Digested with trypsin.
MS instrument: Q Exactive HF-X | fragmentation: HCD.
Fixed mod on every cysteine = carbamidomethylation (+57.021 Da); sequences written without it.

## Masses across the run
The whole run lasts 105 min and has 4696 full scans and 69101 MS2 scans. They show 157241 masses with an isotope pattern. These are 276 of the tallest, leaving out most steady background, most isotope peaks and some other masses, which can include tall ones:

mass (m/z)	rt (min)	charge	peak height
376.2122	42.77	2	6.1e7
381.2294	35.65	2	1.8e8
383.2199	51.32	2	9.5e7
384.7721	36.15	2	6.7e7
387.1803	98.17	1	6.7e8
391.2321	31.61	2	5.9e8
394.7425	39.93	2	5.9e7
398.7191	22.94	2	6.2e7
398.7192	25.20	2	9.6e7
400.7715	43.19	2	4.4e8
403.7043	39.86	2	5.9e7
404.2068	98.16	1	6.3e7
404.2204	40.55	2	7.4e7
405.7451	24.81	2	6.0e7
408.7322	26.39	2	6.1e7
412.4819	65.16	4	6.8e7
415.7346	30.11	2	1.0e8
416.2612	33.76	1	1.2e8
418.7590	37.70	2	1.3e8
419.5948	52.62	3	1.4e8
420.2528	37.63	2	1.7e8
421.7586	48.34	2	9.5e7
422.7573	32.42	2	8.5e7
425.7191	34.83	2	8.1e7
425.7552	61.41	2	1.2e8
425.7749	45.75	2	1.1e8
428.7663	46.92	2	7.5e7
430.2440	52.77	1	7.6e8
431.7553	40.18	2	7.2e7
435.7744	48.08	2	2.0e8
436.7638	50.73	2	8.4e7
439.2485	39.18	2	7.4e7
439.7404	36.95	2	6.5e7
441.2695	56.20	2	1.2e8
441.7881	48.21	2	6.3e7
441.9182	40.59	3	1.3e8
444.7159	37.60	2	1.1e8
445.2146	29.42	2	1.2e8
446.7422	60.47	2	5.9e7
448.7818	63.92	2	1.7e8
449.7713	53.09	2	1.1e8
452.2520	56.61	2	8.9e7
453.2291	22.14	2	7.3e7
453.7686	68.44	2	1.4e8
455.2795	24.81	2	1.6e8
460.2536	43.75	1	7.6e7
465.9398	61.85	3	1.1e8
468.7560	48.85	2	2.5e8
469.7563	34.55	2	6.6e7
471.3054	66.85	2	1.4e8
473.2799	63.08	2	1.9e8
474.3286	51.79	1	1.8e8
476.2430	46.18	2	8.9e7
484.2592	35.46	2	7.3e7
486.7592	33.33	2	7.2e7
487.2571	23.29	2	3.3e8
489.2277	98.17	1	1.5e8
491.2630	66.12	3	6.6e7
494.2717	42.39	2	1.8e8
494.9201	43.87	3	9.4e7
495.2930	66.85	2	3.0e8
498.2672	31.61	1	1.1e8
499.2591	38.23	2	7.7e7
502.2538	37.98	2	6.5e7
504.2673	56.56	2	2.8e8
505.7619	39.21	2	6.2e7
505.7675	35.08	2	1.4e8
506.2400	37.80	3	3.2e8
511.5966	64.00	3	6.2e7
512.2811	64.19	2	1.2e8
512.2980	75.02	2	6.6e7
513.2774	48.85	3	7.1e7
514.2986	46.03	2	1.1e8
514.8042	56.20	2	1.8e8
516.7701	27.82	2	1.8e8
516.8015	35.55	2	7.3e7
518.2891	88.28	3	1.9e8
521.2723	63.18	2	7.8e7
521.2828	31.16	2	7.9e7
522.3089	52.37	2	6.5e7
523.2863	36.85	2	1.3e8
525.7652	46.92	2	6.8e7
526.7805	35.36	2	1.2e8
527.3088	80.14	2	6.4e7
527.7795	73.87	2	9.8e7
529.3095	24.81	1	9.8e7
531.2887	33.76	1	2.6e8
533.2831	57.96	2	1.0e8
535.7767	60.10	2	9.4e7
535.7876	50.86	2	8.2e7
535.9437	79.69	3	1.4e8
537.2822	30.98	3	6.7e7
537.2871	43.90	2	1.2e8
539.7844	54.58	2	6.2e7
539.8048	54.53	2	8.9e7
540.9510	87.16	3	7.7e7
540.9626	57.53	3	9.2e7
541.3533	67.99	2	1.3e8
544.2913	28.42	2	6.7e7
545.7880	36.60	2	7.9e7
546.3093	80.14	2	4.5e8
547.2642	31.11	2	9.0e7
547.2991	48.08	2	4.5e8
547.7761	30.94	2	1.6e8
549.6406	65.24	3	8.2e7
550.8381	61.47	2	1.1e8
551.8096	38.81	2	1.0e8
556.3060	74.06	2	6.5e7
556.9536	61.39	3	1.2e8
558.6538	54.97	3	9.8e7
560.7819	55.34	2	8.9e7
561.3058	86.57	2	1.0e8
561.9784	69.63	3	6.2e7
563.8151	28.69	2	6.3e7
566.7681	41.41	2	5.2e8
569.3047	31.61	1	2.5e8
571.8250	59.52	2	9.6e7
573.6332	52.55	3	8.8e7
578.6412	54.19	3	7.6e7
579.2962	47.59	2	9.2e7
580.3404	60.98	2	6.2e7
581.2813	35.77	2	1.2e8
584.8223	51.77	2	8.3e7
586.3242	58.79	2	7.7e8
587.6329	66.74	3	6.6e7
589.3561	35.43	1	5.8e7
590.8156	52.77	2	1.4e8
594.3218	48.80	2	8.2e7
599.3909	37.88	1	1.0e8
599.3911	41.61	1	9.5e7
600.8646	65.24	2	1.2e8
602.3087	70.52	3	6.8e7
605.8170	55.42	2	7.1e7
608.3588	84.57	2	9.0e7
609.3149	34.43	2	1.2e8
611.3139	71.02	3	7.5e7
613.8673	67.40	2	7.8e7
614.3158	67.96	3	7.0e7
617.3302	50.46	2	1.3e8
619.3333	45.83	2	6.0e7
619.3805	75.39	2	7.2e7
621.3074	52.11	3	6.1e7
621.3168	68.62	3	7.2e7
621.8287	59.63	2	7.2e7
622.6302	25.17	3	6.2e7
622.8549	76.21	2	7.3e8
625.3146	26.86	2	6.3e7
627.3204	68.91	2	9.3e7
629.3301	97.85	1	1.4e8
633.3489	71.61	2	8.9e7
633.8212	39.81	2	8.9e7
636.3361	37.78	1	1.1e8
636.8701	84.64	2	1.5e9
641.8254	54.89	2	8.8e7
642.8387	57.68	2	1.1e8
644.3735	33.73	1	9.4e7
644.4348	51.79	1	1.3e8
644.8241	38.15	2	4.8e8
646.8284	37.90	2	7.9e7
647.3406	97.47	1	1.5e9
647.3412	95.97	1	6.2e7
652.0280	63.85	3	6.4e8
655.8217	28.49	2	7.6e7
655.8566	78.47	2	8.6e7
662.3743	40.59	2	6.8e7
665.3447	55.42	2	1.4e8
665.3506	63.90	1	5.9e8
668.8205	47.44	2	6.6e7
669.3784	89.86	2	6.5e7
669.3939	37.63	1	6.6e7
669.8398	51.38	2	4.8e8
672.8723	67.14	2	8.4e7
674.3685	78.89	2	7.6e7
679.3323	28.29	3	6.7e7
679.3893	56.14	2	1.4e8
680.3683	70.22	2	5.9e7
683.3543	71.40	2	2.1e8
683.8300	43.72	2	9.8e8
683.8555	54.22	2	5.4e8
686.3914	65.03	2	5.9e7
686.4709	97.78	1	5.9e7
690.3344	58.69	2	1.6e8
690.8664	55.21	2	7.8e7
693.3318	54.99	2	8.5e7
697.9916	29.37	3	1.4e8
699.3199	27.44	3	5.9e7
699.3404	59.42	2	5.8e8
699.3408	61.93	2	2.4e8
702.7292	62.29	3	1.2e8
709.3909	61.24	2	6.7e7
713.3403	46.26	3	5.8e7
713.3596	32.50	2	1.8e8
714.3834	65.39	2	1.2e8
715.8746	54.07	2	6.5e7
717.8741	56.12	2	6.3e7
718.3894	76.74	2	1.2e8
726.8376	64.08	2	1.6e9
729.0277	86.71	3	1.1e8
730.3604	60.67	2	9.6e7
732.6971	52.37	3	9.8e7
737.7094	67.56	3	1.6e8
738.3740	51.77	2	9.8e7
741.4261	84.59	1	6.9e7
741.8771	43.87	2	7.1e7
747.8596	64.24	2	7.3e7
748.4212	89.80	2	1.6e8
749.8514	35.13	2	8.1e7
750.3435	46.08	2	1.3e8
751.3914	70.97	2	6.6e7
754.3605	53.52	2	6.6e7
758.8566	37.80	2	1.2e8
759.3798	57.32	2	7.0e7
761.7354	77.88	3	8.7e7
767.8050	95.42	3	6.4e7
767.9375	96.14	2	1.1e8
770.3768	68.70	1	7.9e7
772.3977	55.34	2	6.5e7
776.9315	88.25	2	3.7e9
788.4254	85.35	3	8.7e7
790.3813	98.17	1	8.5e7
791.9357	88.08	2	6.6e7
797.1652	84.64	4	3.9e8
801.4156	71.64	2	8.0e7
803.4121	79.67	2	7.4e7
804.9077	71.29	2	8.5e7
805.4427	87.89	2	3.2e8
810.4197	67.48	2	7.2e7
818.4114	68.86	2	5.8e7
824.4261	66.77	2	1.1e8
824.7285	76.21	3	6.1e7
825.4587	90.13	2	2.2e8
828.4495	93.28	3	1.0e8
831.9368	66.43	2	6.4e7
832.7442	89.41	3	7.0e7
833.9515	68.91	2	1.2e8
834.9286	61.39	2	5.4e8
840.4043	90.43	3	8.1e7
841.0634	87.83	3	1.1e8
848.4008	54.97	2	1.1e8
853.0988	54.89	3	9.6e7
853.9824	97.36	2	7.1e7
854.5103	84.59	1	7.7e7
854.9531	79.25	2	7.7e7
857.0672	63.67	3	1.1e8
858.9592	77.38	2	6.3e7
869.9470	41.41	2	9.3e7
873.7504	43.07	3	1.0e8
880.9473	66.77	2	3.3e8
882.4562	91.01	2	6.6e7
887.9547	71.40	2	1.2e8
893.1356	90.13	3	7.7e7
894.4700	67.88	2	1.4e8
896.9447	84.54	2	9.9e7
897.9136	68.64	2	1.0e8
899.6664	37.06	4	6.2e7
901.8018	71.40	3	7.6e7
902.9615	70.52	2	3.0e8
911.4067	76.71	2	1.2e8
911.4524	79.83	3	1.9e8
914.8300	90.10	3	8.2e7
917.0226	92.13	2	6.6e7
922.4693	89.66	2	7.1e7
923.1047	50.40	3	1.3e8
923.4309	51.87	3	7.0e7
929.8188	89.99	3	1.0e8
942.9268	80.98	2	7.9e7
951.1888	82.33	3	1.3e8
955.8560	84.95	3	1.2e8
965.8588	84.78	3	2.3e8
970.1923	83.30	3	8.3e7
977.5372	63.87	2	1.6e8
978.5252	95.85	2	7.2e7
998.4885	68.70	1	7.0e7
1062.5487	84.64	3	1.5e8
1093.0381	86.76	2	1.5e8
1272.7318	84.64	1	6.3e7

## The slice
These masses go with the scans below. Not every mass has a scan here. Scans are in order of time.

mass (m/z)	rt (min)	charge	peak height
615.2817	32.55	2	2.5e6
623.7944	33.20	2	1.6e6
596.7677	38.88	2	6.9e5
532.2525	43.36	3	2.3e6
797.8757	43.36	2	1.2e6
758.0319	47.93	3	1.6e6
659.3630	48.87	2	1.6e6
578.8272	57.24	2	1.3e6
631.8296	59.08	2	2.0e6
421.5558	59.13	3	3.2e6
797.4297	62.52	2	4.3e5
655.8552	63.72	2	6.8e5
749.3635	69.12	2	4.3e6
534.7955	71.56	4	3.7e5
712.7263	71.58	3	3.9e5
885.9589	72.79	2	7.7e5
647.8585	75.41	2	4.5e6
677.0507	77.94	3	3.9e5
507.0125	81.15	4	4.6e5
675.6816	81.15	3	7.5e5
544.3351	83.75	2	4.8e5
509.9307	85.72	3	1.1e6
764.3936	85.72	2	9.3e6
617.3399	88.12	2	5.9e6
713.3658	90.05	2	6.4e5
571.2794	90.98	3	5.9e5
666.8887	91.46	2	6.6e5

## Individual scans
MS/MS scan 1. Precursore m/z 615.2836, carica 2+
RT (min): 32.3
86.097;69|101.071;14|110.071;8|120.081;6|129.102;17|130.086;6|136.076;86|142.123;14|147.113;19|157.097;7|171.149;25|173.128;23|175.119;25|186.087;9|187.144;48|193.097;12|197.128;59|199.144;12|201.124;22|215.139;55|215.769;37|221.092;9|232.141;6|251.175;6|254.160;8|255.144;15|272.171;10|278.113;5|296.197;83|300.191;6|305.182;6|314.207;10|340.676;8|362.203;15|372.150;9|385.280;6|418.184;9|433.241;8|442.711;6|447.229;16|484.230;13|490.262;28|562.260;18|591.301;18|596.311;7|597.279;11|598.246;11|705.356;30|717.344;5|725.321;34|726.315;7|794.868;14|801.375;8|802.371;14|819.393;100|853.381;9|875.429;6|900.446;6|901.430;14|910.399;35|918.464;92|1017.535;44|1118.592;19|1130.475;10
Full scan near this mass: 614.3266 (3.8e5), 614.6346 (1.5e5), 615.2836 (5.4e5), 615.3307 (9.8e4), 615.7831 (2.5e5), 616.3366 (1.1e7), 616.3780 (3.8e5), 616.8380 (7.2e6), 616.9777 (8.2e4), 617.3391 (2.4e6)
Top candidate: VGYGQYDSQGR
Probability: 99%
Peak identities:
136.076 imm. Y
910.399 y8+
725.321 y6+
175.119 y1+
562.260 y5+
129.102 a2+
447.229 y4+
101.071 imm. Q
1130.475 y10+
418.184 y7-H2O++
853.381 y7+
157.097 b2+
232.141 y2+

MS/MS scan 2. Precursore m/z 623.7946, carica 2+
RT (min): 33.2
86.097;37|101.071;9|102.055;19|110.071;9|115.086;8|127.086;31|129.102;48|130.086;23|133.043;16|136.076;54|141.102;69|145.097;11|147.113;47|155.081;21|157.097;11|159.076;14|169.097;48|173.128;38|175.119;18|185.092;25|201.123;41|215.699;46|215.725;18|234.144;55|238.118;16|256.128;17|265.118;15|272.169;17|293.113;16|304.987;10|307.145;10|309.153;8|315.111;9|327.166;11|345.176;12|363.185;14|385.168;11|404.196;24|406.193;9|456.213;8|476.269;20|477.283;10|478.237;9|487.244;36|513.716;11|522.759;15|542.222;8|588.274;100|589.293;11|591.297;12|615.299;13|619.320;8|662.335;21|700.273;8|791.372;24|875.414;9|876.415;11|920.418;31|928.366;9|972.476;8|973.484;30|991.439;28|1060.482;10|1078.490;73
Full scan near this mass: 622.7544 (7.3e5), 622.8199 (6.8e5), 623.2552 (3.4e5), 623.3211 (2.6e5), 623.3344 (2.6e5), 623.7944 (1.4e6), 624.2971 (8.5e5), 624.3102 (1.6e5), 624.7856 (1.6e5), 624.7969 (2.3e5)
Top candidate: APSAEEAD[Methyl]VESK
Probability: 55%
Alternatives: APSAEEADVE[Methyl]SK (prob. 5%)
The doubt is over which residue is modified.
Peak identities (top candidate):
588.274 y11++
1078.490 y10+
141.102 a2+
234.144 y2+
129.102 y1-H2O+
169.097 b2+
147.113 y1+
920.418 y8+
185.092 internal PS
791.372 y7+
130.086 y1-NH3+
662.335 y6+
102.055 imm. E
256.128 b3+
238.118 b3-H2O+
363.185 y3+
159.076 internal SA
591.297 y5+
345.176 y3-H2O+
157.097 internal PS-CO
385.168 internal PSAE
327.166 b4+
1060.482 y10-H2O+
309.153 b4-H2O+
456.213 b5+

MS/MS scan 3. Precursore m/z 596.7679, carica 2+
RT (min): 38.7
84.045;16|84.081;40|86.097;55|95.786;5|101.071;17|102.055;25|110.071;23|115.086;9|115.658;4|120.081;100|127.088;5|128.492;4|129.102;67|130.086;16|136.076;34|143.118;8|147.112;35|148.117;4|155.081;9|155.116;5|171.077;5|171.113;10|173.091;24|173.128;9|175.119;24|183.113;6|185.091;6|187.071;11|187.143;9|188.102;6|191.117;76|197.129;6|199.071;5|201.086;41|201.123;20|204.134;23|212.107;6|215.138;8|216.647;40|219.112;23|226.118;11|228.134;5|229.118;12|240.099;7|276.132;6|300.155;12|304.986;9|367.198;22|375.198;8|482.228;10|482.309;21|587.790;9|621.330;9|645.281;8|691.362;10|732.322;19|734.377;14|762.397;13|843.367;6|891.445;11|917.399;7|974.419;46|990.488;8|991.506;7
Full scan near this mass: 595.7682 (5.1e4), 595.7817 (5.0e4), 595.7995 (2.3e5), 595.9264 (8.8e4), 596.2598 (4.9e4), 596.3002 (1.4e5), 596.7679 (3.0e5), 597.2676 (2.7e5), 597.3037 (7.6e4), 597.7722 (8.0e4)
Top candidate: AFGGQSYDYGK
Probability: 99%
Peak identities:
120.081 imm. F
191.117 a2+
129.102 y1-H2O+
974.419 y9+
84.081 imm. K-NH3
147.112 y1+
136.076 imm. Y
219.112 b2+
204.134 y2+
367.198 y3+
732.322 y6+
101.071 imm. Q
84.045 imm. Q-NH3
130.086 y1-NH3+
482.228 y4+
645.281 y5+
917.399 y8+
276.132 b3+
843.367 y7-NH3+

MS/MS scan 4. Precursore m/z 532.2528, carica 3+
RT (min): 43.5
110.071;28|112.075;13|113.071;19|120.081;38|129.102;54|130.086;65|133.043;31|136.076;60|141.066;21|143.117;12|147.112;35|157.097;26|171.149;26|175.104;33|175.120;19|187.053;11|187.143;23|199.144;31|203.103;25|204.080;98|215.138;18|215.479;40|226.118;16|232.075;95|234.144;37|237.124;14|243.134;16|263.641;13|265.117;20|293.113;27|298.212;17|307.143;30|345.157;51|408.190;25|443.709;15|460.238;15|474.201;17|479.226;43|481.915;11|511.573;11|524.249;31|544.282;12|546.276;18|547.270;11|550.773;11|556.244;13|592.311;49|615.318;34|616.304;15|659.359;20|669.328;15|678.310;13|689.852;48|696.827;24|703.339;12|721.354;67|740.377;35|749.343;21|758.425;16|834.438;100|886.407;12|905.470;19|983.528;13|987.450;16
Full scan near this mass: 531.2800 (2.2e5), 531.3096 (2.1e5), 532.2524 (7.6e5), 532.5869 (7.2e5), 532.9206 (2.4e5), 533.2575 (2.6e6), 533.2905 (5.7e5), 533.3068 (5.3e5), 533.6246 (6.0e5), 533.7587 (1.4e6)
Top candidate: TTYEITHAMSPESK
Probability: 99%
Peak identities:
130.086 y1-NH3+
136.076 imm. Y
129.102 y1-H2O+
234.144 y2+
147.112 y1+
175.104 a2+
110.071 imm. H
203.103 b2+
696.827 y12++
749.343 y7+
987.450 y9+
460.238 y4+
443.709 y8++
678.310 y6+
886.407 y8+
547.270 y5+
550.773 y10++

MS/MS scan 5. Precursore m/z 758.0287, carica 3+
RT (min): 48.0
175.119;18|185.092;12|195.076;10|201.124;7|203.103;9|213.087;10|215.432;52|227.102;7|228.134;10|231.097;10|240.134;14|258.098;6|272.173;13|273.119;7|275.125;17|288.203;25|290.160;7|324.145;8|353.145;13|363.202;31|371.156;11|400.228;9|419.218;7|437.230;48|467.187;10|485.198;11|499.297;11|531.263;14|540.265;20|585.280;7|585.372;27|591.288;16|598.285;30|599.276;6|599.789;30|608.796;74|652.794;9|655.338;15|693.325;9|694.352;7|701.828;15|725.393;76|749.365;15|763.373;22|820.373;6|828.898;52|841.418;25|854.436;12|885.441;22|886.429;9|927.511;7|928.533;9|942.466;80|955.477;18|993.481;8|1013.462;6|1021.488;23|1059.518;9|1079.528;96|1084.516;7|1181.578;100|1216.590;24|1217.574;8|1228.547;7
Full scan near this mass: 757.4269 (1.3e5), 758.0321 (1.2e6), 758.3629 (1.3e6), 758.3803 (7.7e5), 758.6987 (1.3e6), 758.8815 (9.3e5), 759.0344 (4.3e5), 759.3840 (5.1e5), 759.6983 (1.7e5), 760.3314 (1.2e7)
Top candidate: ETGTNLMSEKPETEPEVQPR
Probability: 99%
Peak identities:
1181.578 y10+
942.466 y16++
725.393 y6+
828.898 y14++
363.202 y6++
598.285 b6-H2O+
1021.488 y18++
885.441 y15++
763.373 y13++
175.119 y1+
955.477 y8+
591.288 y10++
655.338 y11++
272.173 y2+
854.436 y7+
499.297 y4+
485.198 b5-H2O+
371.156 b4-H2O+
228.134 internal NL
213.087 b2-H2O+
231.097 b2+
400.228 y3+
203.103 a2+
1084.516 y9+
273.119 internal GTN
227.102 internal PE
599.276 b6-NH3+
820.373 y14-NH3++

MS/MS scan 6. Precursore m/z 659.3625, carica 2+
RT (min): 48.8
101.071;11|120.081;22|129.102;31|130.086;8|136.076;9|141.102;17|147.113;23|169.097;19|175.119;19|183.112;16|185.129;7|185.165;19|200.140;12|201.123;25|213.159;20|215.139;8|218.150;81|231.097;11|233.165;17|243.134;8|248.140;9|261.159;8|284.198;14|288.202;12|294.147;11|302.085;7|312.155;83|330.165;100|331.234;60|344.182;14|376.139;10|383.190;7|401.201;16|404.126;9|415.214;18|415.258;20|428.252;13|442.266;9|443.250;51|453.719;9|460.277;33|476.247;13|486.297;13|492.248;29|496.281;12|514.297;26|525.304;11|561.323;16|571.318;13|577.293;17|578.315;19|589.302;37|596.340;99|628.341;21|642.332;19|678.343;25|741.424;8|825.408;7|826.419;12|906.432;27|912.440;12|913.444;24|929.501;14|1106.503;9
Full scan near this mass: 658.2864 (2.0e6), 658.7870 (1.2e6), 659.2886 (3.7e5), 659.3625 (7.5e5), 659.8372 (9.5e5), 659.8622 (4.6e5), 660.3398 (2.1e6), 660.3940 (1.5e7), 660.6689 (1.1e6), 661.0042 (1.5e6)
Top candidate: LFQSTLGPQQAK
Probability: 99%
Peak identities:
218.150 y2+
129.102 y1-H2O+
201.123 y2-NH3+
147.113 y1+
120.081 imm. F
628.341 y6+
577.293 b5+
233.165 a2+
929.501 y9+
476.247 b4+
571.318 y5+
200.140 y2-H2O+
101.071 imm. Q
261.159 b2+
130.086 y1-NH3+
741.424 y7+

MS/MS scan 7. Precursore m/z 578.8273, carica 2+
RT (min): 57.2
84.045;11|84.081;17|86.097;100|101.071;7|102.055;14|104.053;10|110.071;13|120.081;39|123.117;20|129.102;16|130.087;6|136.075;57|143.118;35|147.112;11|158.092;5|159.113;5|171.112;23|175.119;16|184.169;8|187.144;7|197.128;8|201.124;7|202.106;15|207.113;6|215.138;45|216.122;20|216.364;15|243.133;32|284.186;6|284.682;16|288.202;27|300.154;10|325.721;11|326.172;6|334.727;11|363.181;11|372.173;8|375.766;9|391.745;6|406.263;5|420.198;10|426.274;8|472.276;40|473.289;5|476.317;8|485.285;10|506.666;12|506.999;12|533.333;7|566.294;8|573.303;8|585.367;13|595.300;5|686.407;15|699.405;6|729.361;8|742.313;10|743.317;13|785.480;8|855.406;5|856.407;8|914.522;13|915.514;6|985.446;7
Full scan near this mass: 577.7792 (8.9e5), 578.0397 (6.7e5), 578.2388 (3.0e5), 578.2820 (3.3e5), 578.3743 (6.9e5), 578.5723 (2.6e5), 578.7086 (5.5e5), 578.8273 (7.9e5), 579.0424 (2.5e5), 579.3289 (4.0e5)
Top candidate: IEEVTLPVEK
Probability: 99%
Peak identities:
86.097 imm. L/I
215.138 a2+
472.276 y4+
243.133 b2+
84.081 imm. K-NH3
129.102 y1-H2O+
686.407 y6+
102.055 imm. E
914.522 y8+
585.367 y5+
147.112 y1+
84.045 imm. E-H2O
372.173 b3+
785.480 y7+
326.172 internal PVE
130.087 y1-NH3+

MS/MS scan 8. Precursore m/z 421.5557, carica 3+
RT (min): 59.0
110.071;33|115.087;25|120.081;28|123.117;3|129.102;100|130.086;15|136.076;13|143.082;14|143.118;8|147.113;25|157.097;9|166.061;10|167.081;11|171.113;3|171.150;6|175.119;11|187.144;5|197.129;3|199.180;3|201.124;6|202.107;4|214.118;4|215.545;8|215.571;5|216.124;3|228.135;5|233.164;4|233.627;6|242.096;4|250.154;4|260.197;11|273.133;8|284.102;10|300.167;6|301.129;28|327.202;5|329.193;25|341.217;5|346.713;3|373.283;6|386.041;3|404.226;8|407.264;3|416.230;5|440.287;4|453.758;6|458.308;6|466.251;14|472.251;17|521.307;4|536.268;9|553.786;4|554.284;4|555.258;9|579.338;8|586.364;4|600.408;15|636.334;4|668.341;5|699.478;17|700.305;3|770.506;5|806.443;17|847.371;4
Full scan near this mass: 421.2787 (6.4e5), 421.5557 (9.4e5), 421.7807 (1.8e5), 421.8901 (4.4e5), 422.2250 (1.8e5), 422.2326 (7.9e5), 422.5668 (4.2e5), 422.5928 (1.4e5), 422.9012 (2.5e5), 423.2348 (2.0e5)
Top candidate: GVYHGIDNFLK
Probability: 99%
Peak identities:
129.102 a2+
110.071 imm. H
301.129 internal YH
120.081 imm. F
147.113 y1+
472.251 y8++
806.443 y7+
130.086 y1-NH3+
136.076 imm. Y
260.197 y2+
157.097 b2+
143.118 internal GI-CO
273.133 internal YH-CO
554.284 y9++ M+1
553.786 y9++
636.334 y5+
521.307 y4+
171.113 internal GI
407.264 y3+

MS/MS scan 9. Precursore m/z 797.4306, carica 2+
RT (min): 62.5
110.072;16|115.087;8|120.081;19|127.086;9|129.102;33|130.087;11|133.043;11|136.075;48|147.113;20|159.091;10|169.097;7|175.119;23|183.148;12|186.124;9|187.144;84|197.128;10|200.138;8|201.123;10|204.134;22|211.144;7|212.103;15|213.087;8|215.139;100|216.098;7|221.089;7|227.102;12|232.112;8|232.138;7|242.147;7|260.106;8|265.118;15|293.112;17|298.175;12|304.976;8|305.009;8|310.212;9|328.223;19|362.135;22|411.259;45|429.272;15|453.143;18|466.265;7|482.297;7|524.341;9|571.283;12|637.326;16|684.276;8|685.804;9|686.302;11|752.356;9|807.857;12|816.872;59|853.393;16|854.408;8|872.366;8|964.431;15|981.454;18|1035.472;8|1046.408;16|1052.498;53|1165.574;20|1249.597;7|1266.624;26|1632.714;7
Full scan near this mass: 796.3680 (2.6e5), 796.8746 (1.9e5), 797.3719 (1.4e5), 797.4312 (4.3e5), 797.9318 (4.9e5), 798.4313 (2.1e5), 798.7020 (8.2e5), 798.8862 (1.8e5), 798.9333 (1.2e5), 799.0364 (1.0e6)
Top candidate: TLITIAQTDGNYVGK
Probability: 99%
Peak identities:
215.139 b2+
187.144 a2+
1052.498 y10+
136.075 imm. Y
411.259 b4-H2O+
129.102 y1-H2O+
1266.624 y12+
204.134 y2+
1165.574 y11+
147.113 y1+
328.223 b3+
981.454 y9+
637.326 y6+
429.272 b4+
964.431 y9-NH3+
130.087 y1-NH3+
197.128 b2-H2O+
186.124 y2-H2O+
752.356 y7+
524.341 b5-H2O+
310.212 b3-H2O+
1035.472 y10-NH3+
466.265 y4+
1249.597 y12-NH3+

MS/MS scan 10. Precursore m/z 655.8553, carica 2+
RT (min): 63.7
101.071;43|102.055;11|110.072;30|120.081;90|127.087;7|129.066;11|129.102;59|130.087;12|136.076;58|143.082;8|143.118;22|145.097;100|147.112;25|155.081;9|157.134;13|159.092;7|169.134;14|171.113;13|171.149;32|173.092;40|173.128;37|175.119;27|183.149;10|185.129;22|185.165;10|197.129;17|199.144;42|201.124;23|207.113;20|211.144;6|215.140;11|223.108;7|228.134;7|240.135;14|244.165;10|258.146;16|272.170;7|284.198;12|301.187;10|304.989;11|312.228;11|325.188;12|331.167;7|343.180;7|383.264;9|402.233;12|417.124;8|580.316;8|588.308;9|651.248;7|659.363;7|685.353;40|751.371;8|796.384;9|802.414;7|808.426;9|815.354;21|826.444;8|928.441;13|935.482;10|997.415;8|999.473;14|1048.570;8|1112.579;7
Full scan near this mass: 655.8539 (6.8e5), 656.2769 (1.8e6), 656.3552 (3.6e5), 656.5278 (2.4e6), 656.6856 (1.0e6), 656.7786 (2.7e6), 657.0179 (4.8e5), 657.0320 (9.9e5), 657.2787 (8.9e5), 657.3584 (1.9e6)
Top candidate: VVIALGDYM[Oxidation]SVK
Probability: 90%
Peak identities:
129.102 y1-H2O+
136.076 imm. Y
199.144 b2+
171.149 a2+
147.112 y1+
815.354 y7+
999.473 y9+
928.441 y8+
284.198 internal VIA
130.087 y1-NH3+
312.228 b3+
935.482 y9-CH4SO+
383.264 b4+
1048.570 y10-CH4SO+

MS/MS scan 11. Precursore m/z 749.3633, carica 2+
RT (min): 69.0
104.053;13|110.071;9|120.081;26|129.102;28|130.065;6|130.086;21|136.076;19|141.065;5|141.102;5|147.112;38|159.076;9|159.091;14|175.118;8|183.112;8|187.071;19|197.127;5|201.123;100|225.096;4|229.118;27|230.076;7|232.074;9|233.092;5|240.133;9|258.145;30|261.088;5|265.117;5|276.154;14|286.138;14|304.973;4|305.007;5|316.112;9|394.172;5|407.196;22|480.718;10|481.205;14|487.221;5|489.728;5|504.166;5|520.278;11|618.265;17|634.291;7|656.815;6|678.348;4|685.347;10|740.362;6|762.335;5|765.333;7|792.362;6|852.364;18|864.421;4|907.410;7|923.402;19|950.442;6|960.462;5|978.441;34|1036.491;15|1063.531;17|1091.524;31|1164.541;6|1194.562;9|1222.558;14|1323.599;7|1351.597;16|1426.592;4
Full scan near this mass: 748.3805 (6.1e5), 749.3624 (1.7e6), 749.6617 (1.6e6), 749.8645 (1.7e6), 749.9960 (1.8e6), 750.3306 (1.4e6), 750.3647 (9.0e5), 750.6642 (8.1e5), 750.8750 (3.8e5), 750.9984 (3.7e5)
Top candidate: SRNEFWSALMEK
Probability: 99%
Peak identities:
147.112 y1+
978.441 b8+
1091.524 b9+
258.145 y2-H2O+
129.102 y1-H2O+
120.081 imm. F
407.196 y3+
130.086 y1-NH3+
1063.531 a9+
1351.597 b11+
481.205 b8-NH3++
159.091 imm. W
276.154 y2+
1222.558 b10+
104.053 imm. M
520.278 y4+
480.718 b8-H2O++
159.076 internal SA
1194.562 a10+
907.410 b7+
634.291 b5+
950.442 a8+
740.362 precursor-H2O++
141.065 internal SA-H2O
489.728 b8++
487.221 b4+
261.088 internal ME
864.421 y7+
678.348 y6+
Likely also present: DLGEEYNDFQLASFHSCSK [z=3] - b2+ 229.118, b3+ 286.138, y3+ 394.172, y5+ 618.265, y6+ 765.333, y7+ 852.364, y8+ 923.402, y9+ 1036.491, y10+ 1164.541

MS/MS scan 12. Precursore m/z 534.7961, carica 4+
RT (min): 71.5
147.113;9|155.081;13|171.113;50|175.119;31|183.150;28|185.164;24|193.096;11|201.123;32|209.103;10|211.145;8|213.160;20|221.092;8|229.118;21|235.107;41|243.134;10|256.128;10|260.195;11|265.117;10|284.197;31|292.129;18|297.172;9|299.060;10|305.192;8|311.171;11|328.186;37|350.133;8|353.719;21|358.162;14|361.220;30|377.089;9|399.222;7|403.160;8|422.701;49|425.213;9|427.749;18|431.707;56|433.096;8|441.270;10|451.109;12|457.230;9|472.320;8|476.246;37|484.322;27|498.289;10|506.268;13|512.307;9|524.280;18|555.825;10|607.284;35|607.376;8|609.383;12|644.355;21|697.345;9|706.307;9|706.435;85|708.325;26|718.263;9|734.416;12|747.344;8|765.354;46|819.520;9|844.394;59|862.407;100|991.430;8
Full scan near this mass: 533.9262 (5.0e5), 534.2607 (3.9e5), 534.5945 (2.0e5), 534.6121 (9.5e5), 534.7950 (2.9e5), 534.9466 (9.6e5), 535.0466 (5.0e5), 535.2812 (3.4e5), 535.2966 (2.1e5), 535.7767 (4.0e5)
Top candidate: VSHTVPIYEGYALPHAILR
Probability: 99%
Peak identities:
706.435 y6+
175.119 y1+
353.719 y6++
524.280 b5+
506.268 b5-H2O+
734.416 b7+
609.383 y5+
311.171 b6++
555.825 y10++
425.213 b4+
819.520 y7+
472.320 y4+
305.192 y5++

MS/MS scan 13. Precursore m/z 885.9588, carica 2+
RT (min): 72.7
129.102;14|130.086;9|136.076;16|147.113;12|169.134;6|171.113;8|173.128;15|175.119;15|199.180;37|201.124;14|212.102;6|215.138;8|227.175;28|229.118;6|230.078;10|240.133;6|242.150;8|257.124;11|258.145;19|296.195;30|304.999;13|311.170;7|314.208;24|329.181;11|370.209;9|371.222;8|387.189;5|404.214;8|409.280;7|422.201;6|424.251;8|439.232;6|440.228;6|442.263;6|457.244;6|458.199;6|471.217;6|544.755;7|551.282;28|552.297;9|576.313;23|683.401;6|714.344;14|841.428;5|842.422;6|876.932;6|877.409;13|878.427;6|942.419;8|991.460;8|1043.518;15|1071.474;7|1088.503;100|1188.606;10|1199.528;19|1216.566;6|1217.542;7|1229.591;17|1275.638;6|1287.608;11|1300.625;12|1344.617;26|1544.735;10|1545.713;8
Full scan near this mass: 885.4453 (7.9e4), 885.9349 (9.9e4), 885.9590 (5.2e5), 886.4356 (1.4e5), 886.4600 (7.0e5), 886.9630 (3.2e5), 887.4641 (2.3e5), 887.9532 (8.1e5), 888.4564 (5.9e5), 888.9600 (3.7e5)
Top candidate: LLSLGAQPNYYFQEK
Probability: 99%
Peak identities:
1088.503 y8+
199.180 a2+
296.195 b3-H2O+
551.282 y4+
227.175 b2+
1344.617 y11+
314.208 b3+
1199.528 y9-NH3+
258.145 y2-H2O+
136.076 imm. Y
173.128 internal LS-CO
129.102 y1-H2O+
714.344 y5+
201.124 internal LS
877.409 y6+
147.113 y1+
257.124 internal GAQ
1287.608 y10+
329.181 internal SLGA
1544.735 y13+
130.086 y1-NH3+
370.209 internal LGAQ
404.214 y3+
242.150 internal LGA
991.460 y7+
171.113 internal LG
1071.474 y8-NH3+
544.755 y8++
409.280 b4-H2O+
1216.566 y9+
683.401 b7+
212.102 internal PN
387.189 y3-NH3+

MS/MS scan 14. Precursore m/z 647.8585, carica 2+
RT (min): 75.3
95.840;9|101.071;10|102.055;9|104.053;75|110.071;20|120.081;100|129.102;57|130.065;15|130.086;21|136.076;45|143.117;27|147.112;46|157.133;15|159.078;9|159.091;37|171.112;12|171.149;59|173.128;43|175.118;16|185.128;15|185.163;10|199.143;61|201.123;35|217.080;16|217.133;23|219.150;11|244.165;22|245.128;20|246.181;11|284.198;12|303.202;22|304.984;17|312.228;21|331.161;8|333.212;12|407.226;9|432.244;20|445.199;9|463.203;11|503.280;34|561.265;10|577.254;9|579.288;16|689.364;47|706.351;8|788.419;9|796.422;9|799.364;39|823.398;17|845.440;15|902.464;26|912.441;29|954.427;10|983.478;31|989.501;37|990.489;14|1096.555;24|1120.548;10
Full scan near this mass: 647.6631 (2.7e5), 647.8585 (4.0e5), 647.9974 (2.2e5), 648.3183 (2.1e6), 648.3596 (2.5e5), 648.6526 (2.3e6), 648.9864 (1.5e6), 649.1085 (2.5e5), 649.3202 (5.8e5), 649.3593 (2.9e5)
Relative to scan 10, this peptide measures about 15.99 Da lighter. The peaks in common include scan 10's b2+, b3+ and y1+. Moved by the same mass: that scan's y7+ to 799.364, y8+ to 912.441, y9+ to 983.478.
Top candidate: VVIALGDYMSVK
Probability: 99%
Peak identities:
104.053 imm. M
199.143 b2+
171.149 a2+
129.102 y1-H2O+
147.112 y1+
136.076 imm. Y
799.364 y7+
983.478 y9+
912.441 y8+
1096.555 y10+
130.086 y1-NH3+
312.228 b3+
284.198 internal VIA
333.212 y3+
246.181 y2+

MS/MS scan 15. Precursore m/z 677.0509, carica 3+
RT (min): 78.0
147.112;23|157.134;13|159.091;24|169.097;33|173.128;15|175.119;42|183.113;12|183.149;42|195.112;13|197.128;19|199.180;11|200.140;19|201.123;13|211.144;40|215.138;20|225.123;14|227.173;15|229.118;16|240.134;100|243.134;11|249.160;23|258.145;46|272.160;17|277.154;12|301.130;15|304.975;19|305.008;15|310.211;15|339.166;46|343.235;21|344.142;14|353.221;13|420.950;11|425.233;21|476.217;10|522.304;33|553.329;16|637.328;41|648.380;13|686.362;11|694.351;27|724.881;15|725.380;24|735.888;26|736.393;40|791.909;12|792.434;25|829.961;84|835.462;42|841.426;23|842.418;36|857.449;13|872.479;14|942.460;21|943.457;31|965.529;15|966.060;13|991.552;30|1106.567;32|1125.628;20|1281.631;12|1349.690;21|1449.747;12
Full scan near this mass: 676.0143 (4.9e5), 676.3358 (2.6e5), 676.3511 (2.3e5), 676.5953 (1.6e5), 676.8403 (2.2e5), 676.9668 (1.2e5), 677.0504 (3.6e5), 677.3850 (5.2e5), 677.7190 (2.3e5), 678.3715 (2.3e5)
Top candidate: VSALPIVDKDGVVVDIYAR
Probability: 99%
Peak identities:
240.134 b3-H2O+
829.961 y15++
258.145 b3+
835.462 y7+
175.119 y1+
637.328 y5+
736.393 y6+
522.304 y4+
169.097 b2-H2O+
1106.567 y10+
991.552 y9+
725.380 y13++ M+1
1349.690 y12+
272.160 internal SAL
553.329 internal PIVDK
965.529 y18++
724.881 y13++
310.211 internal PIV
353.221 b4-H2O+

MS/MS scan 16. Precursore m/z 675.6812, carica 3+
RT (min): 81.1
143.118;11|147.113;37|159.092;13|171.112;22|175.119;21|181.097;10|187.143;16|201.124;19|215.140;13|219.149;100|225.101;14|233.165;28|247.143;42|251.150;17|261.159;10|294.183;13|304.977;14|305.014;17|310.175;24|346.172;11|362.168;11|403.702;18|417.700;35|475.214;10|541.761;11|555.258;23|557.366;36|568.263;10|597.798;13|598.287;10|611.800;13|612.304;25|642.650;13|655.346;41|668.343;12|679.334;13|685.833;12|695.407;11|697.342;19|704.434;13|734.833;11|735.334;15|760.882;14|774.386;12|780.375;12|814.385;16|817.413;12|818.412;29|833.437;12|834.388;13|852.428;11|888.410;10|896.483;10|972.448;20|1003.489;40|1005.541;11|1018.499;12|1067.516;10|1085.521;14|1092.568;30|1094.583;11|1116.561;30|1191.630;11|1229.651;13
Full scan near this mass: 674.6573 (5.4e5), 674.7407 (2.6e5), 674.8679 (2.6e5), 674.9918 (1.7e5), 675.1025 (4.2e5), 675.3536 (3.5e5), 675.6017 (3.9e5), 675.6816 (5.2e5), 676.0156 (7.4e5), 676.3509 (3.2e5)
Top candidate: VSHEMIHVSDWFPTLVK
Probability: 99%
Peak identities:
147.113 y1+
557.366 y5+
417.700 b7++
1092.568 y9+
735.334 b12++ M+1
704.434 y6+
159.092 imm. W
834.388 b7+
1005.541 y8+
1191.630 y10+
734.833 b12++
568.263 b10++

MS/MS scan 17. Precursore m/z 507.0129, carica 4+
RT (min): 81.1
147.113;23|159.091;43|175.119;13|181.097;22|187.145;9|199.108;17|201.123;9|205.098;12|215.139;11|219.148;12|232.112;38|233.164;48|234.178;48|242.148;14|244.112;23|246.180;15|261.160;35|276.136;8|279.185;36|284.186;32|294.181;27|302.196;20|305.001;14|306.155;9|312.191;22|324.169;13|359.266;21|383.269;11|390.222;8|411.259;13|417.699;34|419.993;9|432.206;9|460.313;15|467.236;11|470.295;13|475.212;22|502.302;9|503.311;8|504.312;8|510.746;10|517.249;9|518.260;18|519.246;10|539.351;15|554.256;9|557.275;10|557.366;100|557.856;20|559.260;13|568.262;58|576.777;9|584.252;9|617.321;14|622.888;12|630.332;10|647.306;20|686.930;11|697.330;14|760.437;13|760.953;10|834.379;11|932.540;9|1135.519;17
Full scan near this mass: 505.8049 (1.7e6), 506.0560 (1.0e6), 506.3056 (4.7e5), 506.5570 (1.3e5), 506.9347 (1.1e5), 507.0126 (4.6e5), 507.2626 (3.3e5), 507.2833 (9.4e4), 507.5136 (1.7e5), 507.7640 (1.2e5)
Same neutral mass as scan 16, at another charge and at about the same time. The peaks in common include scan 16's b7+, b7++, b10++, y1+ and y5+.
Top candidate: VSHEMIHVSDWFPTLVK
Probability: 99%
Peak identities:
557.366 y5+
568.262 b10++
159.091 imm. W
279.185 y5++
417.699 b7++
294.181 internal PTL-H2O
147.113 y1+
312.191 internal PTL
359.266 y3+
1135.519 b10+
246.180 y2+
539.351 y5-H2O+
460.313 y4+
697.330 b6+
559.260 b10-H2O++
324.169 b3+
411.259 internal PTLV
834.379 b7+
467.236 b8++
510.746 b9++
584.252 b5+
306.155 b3-H2O+

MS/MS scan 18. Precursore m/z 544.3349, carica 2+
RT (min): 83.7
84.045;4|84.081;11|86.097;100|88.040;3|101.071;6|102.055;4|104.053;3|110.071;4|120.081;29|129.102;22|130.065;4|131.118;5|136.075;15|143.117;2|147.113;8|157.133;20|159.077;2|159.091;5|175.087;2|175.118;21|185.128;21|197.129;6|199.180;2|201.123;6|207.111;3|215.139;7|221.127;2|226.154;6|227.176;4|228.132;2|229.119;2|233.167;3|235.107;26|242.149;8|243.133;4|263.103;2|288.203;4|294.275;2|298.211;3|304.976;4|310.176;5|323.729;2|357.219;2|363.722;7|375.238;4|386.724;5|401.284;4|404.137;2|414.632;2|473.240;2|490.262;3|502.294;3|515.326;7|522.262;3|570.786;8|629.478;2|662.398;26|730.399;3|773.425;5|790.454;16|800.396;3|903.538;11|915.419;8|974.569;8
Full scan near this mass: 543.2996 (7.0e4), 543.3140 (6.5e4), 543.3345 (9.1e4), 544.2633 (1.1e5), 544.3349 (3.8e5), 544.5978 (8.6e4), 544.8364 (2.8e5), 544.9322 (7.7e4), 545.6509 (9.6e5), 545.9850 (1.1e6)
Top candidate: LALQFNLLR
Probability: 99%
Peak identities:
86.097 imm. L/I
120.081 imm. F
662.398 y5+
185.128 b2+
175.118 y1+
157.133 a2+
790.454 y6+
903.538 y7+
242.149 internal LQ
974.569 y8+
515.326 y4+
101.071 imm. Q
773.425 y6-NH3+
288.203 y2+
227.176 internal LL
401.284 y3+
84.045 imm. Q-NH3
298.211 b3+
199.180 internal LL-CO
228.132 internal NL

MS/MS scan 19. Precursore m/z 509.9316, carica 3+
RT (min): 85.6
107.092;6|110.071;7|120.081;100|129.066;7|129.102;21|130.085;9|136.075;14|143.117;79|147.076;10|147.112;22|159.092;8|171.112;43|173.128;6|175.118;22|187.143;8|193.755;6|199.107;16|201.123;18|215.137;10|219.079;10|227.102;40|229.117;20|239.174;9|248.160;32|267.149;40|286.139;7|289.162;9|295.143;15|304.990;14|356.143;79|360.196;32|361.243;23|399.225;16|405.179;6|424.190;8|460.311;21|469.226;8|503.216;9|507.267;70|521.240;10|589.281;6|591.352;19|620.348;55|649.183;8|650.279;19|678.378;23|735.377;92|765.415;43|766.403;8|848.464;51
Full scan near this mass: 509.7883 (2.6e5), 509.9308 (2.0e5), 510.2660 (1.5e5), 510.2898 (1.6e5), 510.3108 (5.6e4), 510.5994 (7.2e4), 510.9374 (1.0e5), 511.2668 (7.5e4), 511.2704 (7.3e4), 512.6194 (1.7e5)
Top candidate: FFPEEISSMVLTK
Probability: 99%
Peak identities:
120.081 imm. F
356.143 internal PEE
765.415 y7+
267.149 a2+
248.160 y2+
678.378 y6+
361.243 y3+
147.112 y1+
129.102 y1-H2O+
460.311 y4+
650.279 b5+
591.352 y5+
295.143 b2+
521.240 b4+
130.085 y1-NH3+
469.226 internal PEEI
405.179 internal SSMV

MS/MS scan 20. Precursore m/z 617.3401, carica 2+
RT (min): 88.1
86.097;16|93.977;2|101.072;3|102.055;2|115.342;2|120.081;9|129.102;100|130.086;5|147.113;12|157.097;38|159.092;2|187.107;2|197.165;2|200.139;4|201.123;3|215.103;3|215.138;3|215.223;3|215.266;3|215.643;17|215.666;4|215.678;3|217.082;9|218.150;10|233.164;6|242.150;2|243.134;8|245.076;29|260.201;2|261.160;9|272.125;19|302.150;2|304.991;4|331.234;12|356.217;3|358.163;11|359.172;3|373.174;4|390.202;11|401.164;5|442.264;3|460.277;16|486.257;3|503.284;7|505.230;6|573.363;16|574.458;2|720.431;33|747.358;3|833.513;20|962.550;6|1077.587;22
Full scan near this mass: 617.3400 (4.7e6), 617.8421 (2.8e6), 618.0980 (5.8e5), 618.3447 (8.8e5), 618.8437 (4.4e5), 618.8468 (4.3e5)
Top candidate: GVDELFLELAK
Probability: 99%
Peak identities:
129.102 a2+
157.097 b2+
720.431 y6+
245.076 internal DE
1077.587 y9+
833.513 y7+
272.125 b3+
86.097 imm. L/I
573.363 y5+
460.277 y4+
331.234 y3+
147.113 y1+
358.163 internal DEL
390.202 internal ELF
218.150 y2+
120.081 imm. F
217.082 internal DE-CO
261.160 internal LF
243.134 internal EL
503.284 internal ELFL
233.164 internal LF-CO
962.550 y8+
505.230 internal DELF
130.086 y1-NH3+
401.164 b4+
200.139 y2-H2O+
373.174 a4+
442.264 y4-H2O+
356.217 internal LEL
215.138 internal EL-CO
215.103 internal VD
201.123 y2-NH3+
102.055 imm. E
187.107 internal VD-CO

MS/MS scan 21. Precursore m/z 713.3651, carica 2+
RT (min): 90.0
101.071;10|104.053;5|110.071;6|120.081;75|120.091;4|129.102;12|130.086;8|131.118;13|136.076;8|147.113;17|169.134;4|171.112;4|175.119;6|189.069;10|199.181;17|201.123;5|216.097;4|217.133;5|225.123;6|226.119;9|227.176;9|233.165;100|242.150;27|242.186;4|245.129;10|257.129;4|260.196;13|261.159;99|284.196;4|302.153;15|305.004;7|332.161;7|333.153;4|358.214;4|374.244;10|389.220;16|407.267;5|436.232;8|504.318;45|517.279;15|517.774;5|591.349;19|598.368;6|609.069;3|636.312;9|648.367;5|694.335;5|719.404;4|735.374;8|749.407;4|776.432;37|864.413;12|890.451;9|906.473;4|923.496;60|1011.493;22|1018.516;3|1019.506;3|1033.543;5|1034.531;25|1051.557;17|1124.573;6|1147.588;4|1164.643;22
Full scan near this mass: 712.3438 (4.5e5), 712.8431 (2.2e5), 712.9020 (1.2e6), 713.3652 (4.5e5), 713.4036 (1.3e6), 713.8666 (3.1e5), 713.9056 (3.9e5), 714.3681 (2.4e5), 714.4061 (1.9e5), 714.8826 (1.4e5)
Top candidate: MGLLFEVAEGGFR
Probability: 95%
Peak identities:
120.081 imm. F
1011.493 y9+
302.153 b3+
864.413 y8+
189.069 b2+
636.312 y6+
735.374 y7+
436.232 y4+
175.119 y1+
1124.573 y10+
104.053 imm. M

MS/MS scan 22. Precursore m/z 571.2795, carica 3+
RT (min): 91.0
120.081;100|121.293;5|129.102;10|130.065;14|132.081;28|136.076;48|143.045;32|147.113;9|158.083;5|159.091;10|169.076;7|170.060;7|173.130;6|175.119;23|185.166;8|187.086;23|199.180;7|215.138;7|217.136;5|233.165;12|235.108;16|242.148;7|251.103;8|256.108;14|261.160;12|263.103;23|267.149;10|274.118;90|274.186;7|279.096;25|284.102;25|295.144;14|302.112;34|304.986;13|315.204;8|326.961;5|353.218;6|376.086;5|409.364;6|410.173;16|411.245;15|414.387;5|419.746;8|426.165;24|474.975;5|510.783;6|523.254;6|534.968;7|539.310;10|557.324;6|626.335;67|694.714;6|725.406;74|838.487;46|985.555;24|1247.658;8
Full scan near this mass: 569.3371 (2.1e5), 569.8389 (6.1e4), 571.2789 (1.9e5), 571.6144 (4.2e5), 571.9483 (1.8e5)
Top candidate: DWYDFFLVSQHVR
Probability: 99%
Peak identities:
120.081 imm. F
274.118 a2+
725.406 y6+
626.335 y5+
136.076 imm. Y
838.487 y7+
302.112 b2+
284.102 b2-H2O+
279.096 internal YD
985.555 y8+
426.165 internal YDF
263.103 internal DF
175.119 y1+
410.173 internal DFF
235.108 internal DF-CO
411.245 y3+
295.144 internal FF
233.165 internal FL-CO
261.160 internal FL
159.091 imm. W
539.310 y4+
267.149 internal FF-CO
1247.658 y10+
251.103 internal YD-CO
419.746 y7++
274.186 y2+
523.254 internal DFFL

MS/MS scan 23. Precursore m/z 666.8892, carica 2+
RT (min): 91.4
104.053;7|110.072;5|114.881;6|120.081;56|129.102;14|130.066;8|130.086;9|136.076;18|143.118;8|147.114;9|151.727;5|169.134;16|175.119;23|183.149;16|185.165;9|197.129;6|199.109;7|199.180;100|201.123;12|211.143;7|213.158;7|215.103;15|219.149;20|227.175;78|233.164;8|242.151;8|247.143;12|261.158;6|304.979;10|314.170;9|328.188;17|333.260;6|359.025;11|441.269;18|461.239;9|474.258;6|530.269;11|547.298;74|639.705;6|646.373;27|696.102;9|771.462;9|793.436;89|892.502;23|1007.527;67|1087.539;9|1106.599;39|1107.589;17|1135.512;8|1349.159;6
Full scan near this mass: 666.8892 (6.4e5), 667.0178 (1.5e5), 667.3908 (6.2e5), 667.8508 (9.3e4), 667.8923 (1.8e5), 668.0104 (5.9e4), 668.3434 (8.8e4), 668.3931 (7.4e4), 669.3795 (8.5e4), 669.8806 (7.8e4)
Top candidate: LLVDVFVPQFR
Probability: 99%
Peak identities:
199.180 a2+
793.436 y6+
227.175 b2+
547.298 y4+
1007.527 y8+
120.081 imm. F
1106.599 y9+
646.373 y5+
175.119 y1+
892.502 y7+
219.149 internal VF-CO
441.269 b4+
328.188 internal LVD
169.134 internal VP-CO
215.103 internal VD
247.143 internal VF
530.269 y4-NH3+
461.239 internal VDVF
185.165 internal LV-CO
314.170 internal VDV
213.158 internal LV
197.129 internal VP

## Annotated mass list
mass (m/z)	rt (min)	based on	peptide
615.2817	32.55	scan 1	VGYGQYDSQGR
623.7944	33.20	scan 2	APSAEEAD[Methyl]VESK (uncertain)
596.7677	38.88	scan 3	AFGGQSYDYGK
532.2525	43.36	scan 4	TTYEITHAMSPESK
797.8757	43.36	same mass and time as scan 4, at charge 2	TTYEITHAMSPESK
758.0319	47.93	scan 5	ETGTNLMSEKPETEPEVQPR
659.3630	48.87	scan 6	LFQSTLGPQQAK
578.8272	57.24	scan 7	IEEVTLPVEK
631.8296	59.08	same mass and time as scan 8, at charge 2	GVYHGIDNFLK
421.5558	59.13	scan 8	GVYHGIDNFLK
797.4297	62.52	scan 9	TLITIAQTDGNYVGK
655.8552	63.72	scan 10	VVIALGDYM[Oxidation]SVK
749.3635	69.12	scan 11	SRNEFWSALMEK
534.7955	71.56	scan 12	VSHTVPIYEGYALPHAILR
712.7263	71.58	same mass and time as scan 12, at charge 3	VSHTVPIYEGYALPHAILR
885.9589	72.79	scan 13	LLSLGAQPNYYFQEK
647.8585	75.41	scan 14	VVIALGDYMSVK
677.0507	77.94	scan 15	VSALPIVDKDGVVVDIYAR
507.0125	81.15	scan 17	VSHEMIHVSDWFPTLVK
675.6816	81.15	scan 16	VSHEMIHVSDWFPTLVK
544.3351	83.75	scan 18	LALQFNLLR
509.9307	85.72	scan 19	FFPEEISSMVLTK
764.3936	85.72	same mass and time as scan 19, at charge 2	FFPEEISSMVLTK
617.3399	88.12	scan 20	GVDELFLELAK
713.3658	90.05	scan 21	MGLLFEVAEGGFR
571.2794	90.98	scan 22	DWYDFFLVSQHVR
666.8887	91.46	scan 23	LLVDVFVPQFR